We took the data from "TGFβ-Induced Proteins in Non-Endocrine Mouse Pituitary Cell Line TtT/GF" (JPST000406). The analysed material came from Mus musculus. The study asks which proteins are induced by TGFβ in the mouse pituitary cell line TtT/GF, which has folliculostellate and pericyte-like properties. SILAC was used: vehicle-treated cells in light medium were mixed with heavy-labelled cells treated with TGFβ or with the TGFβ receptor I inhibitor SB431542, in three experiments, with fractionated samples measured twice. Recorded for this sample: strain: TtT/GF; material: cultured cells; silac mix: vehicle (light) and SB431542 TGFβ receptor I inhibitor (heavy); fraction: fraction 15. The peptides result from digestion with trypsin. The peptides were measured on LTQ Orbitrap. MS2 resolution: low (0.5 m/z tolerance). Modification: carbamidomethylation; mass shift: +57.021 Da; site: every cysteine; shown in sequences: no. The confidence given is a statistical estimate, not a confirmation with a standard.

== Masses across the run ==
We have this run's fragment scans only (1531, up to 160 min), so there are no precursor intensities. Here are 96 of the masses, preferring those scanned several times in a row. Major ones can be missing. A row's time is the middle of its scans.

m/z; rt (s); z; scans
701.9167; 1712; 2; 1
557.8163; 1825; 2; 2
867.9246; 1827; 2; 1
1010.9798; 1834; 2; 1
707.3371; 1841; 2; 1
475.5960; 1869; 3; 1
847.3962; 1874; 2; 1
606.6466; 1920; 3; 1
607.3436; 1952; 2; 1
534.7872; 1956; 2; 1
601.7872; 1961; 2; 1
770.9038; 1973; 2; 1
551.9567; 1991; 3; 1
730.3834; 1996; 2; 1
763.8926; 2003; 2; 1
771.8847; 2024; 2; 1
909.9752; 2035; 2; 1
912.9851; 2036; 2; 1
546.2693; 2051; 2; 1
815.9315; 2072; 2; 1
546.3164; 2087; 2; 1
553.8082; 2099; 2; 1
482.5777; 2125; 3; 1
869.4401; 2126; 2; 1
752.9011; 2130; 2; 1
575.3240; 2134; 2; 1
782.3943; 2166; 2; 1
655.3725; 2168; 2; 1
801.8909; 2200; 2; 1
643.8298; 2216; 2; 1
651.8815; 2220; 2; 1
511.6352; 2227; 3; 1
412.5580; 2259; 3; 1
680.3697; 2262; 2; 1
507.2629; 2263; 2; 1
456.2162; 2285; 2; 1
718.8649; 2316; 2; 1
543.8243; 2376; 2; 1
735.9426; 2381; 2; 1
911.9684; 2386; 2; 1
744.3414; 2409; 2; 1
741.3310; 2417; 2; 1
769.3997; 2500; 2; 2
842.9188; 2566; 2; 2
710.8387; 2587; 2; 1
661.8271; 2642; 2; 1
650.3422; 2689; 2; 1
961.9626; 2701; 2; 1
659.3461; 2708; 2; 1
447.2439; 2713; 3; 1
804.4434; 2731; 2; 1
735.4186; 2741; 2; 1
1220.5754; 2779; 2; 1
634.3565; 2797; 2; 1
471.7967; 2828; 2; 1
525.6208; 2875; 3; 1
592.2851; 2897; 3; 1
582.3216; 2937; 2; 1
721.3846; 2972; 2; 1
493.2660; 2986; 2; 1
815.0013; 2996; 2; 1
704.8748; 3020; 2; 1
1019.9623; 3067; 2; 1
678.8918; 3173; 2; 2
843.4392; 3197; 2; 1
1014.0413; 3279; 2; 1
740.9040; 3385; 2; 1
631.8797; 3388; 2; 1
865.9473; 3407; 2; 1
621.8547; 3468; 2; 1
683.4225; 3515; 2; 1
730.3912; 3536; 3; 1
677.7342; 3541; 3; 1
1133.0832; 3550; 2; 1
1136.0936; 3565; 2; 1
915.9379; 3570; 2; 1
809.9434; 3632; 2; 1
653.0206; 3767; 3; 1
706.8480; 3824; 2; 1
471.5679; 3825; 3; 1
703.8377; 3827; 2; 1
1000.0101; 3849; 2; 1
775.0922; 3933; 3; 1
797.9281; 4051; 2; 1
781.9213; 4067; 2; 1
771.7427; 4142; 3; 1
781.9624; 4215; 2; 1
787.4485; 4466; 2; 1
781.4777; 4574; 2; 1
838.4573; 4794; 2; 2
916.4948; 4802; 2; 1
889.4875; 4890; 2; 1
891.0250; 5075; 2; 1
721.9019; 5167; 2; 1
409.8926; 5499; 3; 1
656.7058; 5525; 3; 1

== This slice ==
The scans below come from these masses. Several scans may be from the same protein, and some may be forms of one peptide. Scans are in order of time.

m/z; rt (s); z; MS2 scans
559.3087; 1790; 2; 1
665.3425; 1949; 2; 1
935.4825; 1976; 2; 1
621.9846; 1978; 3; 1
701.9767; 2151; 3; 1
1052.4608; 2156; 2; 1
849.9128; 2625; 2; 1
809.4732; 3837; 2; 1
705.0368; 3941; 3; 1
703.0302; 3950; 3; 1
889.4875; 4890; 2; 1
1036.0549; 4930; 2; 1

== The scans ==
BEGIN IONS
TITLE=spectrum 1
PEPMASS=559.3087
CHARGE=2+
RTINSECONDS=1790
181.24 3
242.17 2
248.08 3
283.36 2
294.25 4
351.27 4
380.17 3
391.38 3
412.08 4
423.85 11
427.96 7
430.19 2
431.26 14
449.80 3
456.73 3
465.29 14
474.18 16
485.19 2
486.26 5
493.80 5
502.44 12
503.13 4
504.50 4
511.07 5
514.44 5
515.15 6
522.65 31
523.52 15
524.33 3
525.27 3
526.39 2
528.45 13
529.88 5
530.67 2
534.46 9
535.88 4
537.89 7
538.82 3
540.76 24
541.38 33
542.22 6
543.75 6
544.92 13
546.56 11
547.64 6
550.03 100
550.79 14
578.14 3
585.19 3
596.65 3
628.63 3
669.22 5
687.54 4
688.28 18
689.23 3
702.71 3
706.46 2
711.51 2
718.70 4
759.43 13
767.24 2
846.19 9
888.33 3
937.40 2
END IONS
Matched peaks:
* 181.24 = y1
* 294.25 = y2
* 431.26 = y3
* 502.44 = y4
* 688.28 = y6
* 759.43 = y7
* 846.19 = y8
* 423.85 = y8++
* 474.18 = y9++
* 430.19 = b5
* 937.40 = b10
* 465.29 = y9-H2O++
* 541.38 = b6-H2O
* 669.22 = b8-H2O
* 550.03 = precursor-H2O++
* 689.23 = y6 M+1
Putative peptide: LGTSAEGAHLR[Label:13C(6)] (prob. 99%)
Source protein: Rab3 GTPase-activating protein catalytic subunit (Rab3gap1, Q80UJ7)

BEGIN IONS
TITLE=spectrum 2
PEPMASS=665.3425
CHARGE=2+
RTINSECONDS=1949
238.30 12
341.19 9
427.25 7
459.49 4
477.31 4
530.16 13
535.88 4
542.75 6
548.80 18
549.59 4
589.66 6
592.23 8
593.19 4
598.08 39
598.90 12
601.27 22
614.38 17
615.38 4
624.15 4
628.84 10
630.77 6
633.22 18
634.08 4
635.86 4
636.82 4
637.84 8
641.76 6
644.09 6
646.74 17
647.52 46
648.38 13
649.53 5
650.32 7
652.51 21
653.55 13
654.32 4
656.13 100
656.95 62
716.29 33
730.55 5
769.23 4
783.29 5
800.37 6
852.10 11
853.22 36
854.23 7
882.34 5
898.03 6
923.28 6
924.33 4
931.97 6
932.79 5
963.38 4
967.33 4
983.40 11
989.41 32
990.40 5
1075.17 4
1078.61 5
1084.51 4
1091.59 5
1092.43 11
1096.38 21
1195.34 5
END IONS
Matched peaks:
* 530.16 = y4
* 716.29 = y5
* 853.22 = y6
* 427.25 = y6++
* 1096.38 = y8
* 548.80 = y8++
* 598.08 = y9++
* 477.31 = b4
* 614.38 = b5
* 800.37 = b6
* 963.38 = b7
* 1092.43 = b8
* 783.29 = b6-NH3
* 656.13 = precursor-H2O++
* 615.38 = b5 M+1
* 854.23 = y6 M+1
Putative peptide: K[Label:13C(6)]VNEHWYEGR[Label:13C(6)] (prob. 99%)
Source protein: Vinexin (Sorbs3, Q9R1Z8)

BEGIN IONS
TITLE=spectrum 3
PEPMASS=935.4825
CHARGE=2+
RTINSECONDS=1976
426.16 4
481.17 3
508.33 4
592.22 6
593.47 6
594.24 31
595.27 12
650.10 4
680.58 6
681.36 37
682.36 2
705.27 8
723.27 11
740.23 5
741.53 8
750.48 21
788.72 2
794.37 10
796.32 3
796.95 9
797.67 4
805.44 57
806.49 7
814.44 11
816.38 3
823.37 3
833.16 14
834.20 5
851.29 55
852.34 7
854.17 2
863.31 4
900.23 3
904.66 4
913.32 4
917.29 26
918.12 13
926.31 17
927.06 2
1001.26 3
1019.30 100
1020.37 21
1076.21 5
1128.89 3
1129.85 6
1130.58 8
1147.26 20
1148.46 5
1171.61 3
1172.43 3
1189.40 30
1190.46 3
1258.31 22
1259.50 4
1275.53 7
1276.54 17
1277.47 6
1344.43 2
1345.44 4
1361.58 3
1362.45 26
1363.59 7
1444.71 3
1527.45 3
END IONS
Matched peaks:
* 426.16 = y4
* 594.24 = y6
* 681.36 = y7
* 794.37 = y8
* 1019.30 = y10
* 1147.26 = y11
* 1275.53 = y12
* 1362.45 = y13
* 750.48 = y14++
* 814.44 = y15++
* 508.33 = b4
* 723.27 = b6
* 851.29 = b7
* 1189.40 = b10
* 1276.54 = b11
* 1444.71 = b13
* 1130.58 = y11-NH3
* 741.53 = y14-H2O++
* 805.44 = y15-H2O++
* 705.27 = b6-H2O
* 833.16 = b7-H2O
* 1171.61 = b10-H2O
* 823.37 = a7
* 926.31 = precursor-H2O++
* 682.36 = y7 M+1
* 852.34 = b7 M+1
* 1020.37 = y10 M+1
* 1148.46 = y11 M+1
* 1190.46 = b10 M+1
* 1277.47 = b11 M+1
* 1363.59 = y13 M+1
Putative peptide: LEQHSQQPQLSPATSGR[Label:13C(6)] (prob. 99%)
Source protein: Torsin-1A-interacting protein 1 (Tor1aip1, Q921T2)

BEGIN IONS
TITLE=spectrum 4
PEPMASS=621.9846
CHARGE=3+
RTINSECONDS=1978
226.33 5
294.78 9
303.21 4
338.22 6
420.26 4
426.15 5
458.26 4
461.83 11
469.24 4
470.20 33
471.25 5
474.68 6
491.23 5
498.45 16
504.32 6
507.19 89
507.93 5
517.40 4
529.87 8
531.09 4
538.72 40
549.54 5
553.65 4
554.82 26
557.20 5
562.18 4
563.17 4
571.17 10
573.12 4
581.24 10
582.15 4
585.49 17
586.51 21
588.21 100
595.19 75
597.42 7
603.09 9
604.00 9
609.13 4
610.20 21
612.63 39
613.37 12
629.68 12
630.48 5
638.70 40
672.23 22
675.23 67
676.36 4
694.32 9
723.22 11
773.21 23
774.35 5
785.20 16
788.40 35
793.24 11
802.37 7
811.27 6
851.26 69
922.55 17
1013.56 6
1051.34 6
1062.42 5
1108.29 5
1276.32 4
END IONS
Relative to scan 3, this peptide measures about 6.02 Da lighter. Recurring here: that scan's b6 and b7. Shifted by that mass: scan 3's y4 to 420.26, y6 to 588.21, y7 to 675.23, y8 to 788.40, y10 to 1013.56.
Matched peaks:
* 420.26 = y4
* 588.21 = y6
* 294.78 = y6++
* 675.23 = y7
* 338.22 = y7++
* 788.40 = y8
* 1013.56 = y10
* 507.19 = y10++
* 811.27 = y15++
* 723.22 = b6
* 851.26 = b7
* 426.15 = b7++
* 474.68 = b8++
* 538.72 = b9++
* 638.70 = b11++
* 773.21 = b14++
* 562.18 = y11-H2O++
* 802.37 = y15-H2O++
* 629.68 = b11-H2O++
* 498.45 = y14+++ or y10-H2O++
* 571.17 = y11++ or y6-NH3
* 586.51 = b10-H2O++ or b10-NH3++
* 595.19 = b5 or b10++
* 676.36 = y7 M+1
Putative peptide: LEQHSQQPQLSPATSGR (prob. 99%)
Source protein: Torsin-1A-interacting protein 1 (Tor1aip1, Q921T2)

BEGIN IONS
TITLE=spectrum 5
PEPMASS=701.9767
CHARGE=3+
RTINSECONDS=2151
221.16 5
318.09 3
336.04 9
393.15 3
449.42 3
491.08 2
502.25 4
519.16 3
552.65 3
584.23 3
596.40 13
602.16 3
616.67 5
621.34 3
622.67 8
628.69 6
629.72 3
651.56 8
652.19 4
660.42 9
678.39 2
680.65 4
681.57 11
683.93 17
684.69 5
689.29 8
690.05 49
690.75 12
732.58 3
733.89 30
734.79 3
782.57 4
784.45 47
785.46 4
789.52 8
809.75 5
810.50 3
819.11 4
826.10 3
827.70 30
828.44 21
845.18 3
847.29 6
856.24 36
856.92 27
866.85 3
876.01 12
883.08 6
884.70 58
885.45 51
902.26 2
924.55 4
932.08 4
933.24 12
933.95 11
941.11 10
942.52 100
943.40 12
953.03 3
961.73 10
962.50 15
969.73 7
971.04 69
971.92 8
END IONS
Matched peaks:
* 596.40 = y10++
* 660.42 = y11++
* 733.89 = y12++
* 784.45 = y13++
* 827.70 = y14++
* 856.24 = y15++
* 884.70 = y16++
* 942.52 = y17++
* 971.04 = y18++
* 221.16 = b2
* 336.04 = b3
* 393.15 = b4
* 962.50 = b18++
* 651.56 = y11-H2O++
* 876.01 = y16-H2O++
* 318.09 = b3-H2O
* 519.16 = b6-H2O
Putative peptide: YGDGGSTFQSTTGHCVHMR[Label:13C(6)] (prob. 99%)
Source protein: Heterogeneous nuclear ribonucleoprotein H (Hnrnph1, O35737)

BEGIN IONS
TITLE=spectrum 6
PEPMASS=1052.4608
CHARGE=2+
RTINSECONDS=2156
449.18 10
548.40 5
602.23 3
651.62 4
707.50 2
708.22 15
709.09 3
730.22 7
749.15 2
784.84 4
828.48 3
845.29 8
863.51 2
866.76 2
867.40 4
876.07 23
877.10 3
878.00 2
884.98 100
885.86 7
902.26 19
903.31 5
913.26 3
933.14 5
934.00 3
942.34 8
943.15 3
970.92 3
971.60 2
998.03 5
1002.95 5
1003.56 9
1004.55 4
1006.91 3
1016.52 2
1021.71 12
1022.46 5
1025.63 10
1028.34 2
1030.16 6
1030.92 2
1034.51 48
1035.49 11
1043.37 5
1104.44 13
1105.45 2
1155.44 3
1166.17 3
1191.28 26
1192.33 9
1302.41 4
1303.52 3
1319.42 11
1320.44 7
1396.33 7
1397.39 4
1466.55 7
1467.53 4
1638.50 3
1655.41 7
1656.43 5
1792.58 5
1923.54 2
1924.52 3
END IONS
The same neutral mass as scan 5, at another charge and at about the same time. Shared peaks include scan 5's y16++, y17++ and y18++.
Matched peaks:
* 449.18 = y3
* 548.40 = y4
* 708.22 = y5
* 845.29 = y6
* 902.26 = y7
* 1003.56 = y8
* 1104.44 = y9
* 1191.28 = y10
* 1319.42 = y11
* 1466.55 = y12
* 884.98 = y16++
* 942.34 = y17++
* 970.92 = y18++
* 913.26 = b9
* 1396.33 = b14
* 1655.41 = b16
* 1792.58 = b17
* 1302.41 = y11-NH3
* 876.07 = y16-H2O++
* 1638.50 = b16-NH3
* 1043.37 = precursor-H2O++
* 709.09 = y5 M+1
* 903.31 = y7 M+1
* 1004.55 = y8 M+1
* 1105.45 = y9 M+1
* 1192.33 = y10 M+1
* 1303.52 = y11-NH3 M+1
* 1320.44 = y11 M+1
* 1397.39 = b14 M+1
* 1467.53 = y12 M+1
* 1656.43 = b16 M+1
Putative peptide: YGDGGSTFQSTTGHCVHMR[Label:13C(6)] (prob. 99%)
Source protein: Heterogeneous nuclear ribonucleoprotein H (Hnrnph1, O35737)

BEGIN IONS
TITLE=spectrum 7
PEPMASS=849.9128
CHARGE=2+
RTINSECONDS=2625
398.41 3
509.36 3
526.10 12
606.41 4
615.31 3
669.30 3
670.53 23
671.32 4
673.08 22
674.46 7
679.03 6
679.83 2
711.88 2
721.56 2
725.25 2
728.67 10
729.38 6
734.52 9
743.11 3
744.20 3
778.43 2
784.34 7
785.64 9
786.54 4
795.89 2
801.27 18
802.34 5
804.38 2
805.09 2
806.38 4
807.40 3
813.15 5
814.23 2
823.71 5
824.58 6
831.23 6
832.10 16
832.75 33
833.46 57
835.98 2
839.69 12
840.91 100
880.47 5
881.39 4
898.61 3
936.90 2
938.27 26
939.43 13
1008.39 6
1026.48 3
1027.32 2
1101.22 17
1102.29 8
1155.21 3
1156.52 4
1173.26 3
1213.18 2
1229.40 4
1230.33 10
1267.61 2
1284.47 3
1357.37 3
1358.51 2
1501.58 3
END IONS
Matched peaks:
* 526.10 = y4
* 673.08 = y5
* 801.27 = y6
* 938.27 = y7
* 1101.22 = y8
* 1229.40 = y9
* 615.31 = y9++
* 728.67 = y11++
* 785.64 = y12++
* 1026.48 = b8
* 744.20 = b6-NH3
* 1008.39 = b8-H2O
* 1284.47 = b10-NH3
* 1501.58 = b12-NH3
* 840.91 = precursor-H2O++
* 802.34 = y6 M+1
* 939.43 = y7 M+1
* 1027.32 = b8 M+1
* 1102.29 = y8 M+1
Putative peptide: ELVQQYHQFQCGR[Label:13C(6)] (prob. 99%)
Source protein: BRISC and BRCA1-A complex member 2 (Babam2, Q8K3W0)

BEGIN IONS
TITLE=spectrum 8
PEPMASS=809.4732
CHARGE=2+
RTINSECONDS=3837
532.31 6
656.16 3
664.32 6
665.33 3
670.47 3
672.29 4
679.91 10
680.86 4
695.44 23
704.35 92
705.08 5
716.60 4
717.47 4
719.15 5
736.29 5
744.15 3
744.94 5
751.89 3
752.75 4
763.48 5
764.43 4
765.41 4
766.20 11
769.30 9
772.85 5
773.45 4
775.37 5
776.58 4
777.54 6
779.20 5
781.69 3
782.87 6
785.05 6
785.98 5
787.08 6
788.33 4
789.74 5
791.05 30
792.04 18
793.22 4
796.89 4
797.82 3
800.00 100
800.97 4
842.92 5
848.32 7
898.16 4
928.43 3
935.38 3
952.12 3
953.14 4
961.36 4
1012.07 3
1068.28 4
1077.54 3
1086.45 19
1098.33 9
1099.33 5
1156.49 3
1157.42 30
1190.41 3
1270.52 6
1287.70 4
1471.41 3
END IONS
Matched peaks:
* 928.43 = y8
* 1086.45 = y10
* 1157.42 = y11
* 704.35 = y13++
* 532.31 = b5
* 1287.70 = b12
* 695.44 = y13-H2O++
* 672.29 = b7-H2O
* 1156.49 = b11-H2O
* 800.00 = precursor-H2O++
Putative peptide: LPHLAGTEQNLLLAK (prob. 99%)
Source protein: N-acetylated-alpha-linked acidic dipeptidase 2 (Naalad2, Q9CZR2)

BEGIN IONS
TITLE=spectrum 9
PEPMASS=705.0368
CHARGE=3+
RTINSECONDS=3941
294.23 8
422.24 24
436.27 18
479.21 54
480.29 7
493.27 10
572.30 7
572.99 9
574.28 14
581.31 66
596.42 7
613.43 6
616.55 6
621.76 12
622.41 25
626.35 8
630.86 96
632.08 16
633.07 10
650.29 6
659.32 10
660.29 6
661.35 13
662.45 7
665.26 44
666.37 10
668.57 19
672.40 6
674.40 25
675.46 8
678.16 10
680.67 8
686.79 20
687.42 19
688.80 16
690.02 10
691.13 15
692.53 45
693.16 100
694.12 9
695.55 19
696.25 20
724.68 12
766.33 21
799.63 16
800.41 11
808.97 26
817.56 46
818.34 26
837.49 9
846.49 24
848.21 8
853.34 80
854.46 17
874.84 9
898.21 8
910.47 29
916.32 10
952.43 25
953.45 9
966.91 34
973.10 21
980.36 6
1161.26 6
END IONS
Matched peaks:
* 294.23 = y2
* 422.24 = y4
* 479.21 = y5
* 665.26 = y6
* 766.33 = y7
* 853.34 = y8
* 952.43 = y9
* 581.31 = b12++
* 630.86 = b13++
* 674.40 = b14++
* 724.68 = b15++
* 817.56 = b16++
* 846.49 = b17++
* 874.84 = b18++
* 910.47 = b19++
* 966.91 = b20++
* 572.30 = b12-H2O++
* 621.76 = b13-H2O++
* 808.97 = b16-H2O++
* 837.49 = b17-H2O++
* 480.29 = y5 M+1
* 666.37 = y6 M+1
* 854.46 = y8 M+1
* 953.45 = y9 M+1
Putative peptide: VIHGNPSGVDNAVSTWGGALR[Label:13C(6)] (prob. 99%)
Source protein: Mevalonate kinase (Mvk, Q9R008)

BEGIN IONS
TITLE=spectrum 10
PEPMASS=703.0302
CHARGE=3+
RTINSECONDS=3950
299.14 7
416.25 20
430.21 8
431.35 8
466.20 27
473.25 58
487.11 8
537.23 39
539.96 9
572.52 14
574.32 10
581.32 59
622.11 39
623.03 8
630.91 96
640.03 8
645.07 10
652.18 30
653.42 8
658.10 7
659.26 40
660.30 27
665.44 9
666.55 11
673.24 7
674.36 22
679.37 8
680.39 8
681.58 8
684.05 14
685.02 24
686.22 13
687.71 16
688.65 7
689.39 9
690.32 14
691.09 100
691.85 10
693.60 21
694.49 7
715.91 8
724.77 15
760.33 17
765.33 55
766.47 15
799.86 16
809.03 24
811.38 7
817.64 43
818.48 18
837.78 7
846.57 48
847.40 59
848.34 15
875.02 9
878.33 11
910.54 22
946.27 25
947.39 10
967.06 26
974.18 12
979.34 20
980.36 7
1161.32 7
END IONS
Relative to scan 9, the neutral mass is about 6.02 Da lighter. Recurring here: scan 9's b13++, b14++, b15++, b16++, b17++, b18++, b19++ and b20++. Moved by the same mass: that scan's y4 to 416.25, y5 to 473.25, y6 to 659.26, y7 to 760.33, y8 to 847.40.
Matched peaks:
* 416.25 = y4
* 473.25 = y5
* 659.26 = y6
* 760.33 = y7
* 847.40 = y8
* 673.24 = y13++
* 431.35 = b9++
* 581.32 = b12++
* 630.91 = b13++
* 674.36 = b14++
* 724.77 = b15++
* 817.64 = b16++
* 846.57 = b17++
* 875.02 = b18++
* 910.54 = b19++
* 967.06 = b20++
* 665.44 = b14-H2O++
* 715.91 = b15-H2O++
* 809.03 = b16-H2O++
* 537.23 = b11-H2O++ or b11-NH3++
* 848.34 = y8 M+1
Putative peptide: VIHGNPSGVDNAVSTWGGALR (prob. 99%)
Source protein: Mevalonate kinase (Mvk, Q9R008)

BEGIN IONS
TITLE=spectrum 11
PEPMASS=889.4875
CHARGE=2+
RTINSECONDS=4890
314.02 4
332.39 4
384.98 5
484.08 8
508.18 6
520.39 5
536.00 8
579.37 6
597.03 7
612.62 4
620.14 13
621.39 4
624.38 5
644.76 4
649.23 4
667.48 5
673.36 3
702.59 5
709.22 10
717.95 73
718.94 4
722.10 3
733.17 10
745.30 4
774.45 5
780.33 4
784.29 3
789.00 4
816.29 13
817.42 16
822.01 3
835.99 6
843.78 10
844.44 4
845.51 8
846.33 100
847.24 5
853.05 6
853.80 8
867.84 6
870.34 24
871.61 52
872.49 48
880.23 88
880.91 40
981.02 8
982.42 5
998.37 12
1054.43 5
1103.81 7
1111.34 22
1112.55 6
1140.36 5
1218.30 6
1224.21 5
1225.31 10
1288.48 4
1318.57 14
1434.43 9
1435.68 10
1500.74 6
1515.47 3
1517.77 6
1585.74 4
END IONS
Matched peaks:
* 620.14 = y5
* 733.17 = y6
* 870.34 = y7
* 998.37 = y8
* 1111.34 = y9
* 612.62 = y10++
* 717.95 = y12++
* 774.45 = y13++
* 780.33 = b7
* 1318.57 = b11
* 1517.77 = b13
* 314.02 = y3-H2O
* 649.23 = b6-H2O
* 1500.74 = b13-NH3
* 880.23 = precursor-H2O++
Putative peptide: ETLPLLLQHLCQANK (prob. 99%)
Source protein: MMS19 nucleotide excision repair protein homolog (Mms19, Q9D071)

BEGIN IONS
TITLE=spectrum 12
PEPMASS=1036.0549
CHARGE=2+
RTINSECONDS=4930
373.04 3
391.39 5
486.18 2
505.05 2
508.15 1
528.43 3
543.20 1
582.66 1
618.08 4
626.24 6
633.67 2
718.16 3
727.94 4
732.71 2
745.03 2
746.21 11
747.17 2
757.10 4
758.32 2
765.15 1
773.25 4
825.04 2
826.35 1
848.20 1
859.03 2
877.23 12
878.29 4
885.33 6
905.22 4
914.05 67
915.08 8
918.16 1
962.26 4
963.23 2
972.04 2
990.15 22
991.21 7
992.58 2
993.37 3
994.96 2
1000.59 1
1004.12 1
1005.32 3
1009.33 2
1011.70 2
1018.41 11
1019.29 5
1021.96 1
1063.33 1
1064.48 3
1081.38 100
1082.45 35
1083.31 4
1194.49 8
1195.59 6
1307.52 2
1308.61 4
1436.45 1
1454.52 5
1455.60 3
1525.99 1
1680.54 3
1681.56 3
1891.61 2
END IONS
Matched peaks:
* 757.10 = y6
* 885.33 = y7
* 1081.38 = y9
* 1194.49 = y10
* 1454.52 = y12
* 727.94 = y12++
* 914.05 = y15++
* 877.23 = b7
* 990.15 = b8
* 1680.54 = b14
* 373.04 = y3-H2O
* 1064.48 = y9-NH3
* 746.21 = b6-H2O
* 962.26 = a8
* 747.17 = b6-H2O M+1
* 878.29 = b7 M+1
* 991.21 = b8 M+1
* 1082.45 = y9 M+1
* 1195.59 = y10 M+1
* 1455.60 = y12 M+1
* 1681.56 = b14 M+1
Putative peptide: MIPCDFLIPVQTQHPIR[Label:13C(6)] (prob. 99%)
Source protein: Glucose-6-phosphate isomerase (Gpi, P06745)

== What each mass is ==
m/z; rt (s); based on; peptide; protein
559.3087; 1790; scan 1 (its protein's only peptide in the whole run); LGTSAEGAHLR[Label:13C(6)]; Rab3gap1 (rests on one peptide)
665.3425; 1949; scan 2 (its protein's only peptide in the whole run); K[Label:13C(6)]VNEHWYEGR[Label:13C(6)]; Sorbs3 (rests on one peptide)
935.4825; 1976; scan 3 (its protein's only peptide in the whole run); LEQHSQQPQLSPATSGR[Label:13C(6)]; Tor1aip1 (rests on one peptide)
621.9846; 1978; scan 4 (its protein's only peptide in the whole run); LEQHSQQPQLSPATSGR; Tor1aip1 (rests on one peptide)
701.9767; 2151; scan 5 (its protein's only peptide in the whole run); YGDGGSTFQSTTGHCVHMR[Label:13C(6)]; Hnrnph1 (rests on one peptide)
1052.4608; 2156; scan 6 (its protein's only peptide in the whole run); YGDGGSTFQSTTGHCVHMR[Label:13C(6)]; Hnrnph1 (rests on one peptide)
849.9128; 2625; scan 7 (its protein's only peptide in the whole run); ELVQQYHQFQCGR[Label:13C(6)]; Babam2 (rests on one peptide)
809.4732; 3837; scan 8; LPHLAGTEQNLLLAK; Naalad2
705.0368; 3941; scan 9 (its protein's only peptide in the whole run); VIHGNPSGVDNAVSTWGGALR[Label:13C(6)]; Mvk (rests on one peptide)
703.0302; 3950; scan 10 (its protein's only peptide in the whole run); VIHGNPSGVDNAVSTWGGALR; Mvk (rests on one peptide)
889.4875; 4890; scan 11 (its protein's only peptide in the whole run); ETLPLLLQHLCQANK; Mms19 (rests on one peptide)
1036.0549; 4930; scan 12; MIPCDFLIPVQTQHPIR[Label:13C(6)]; Gpi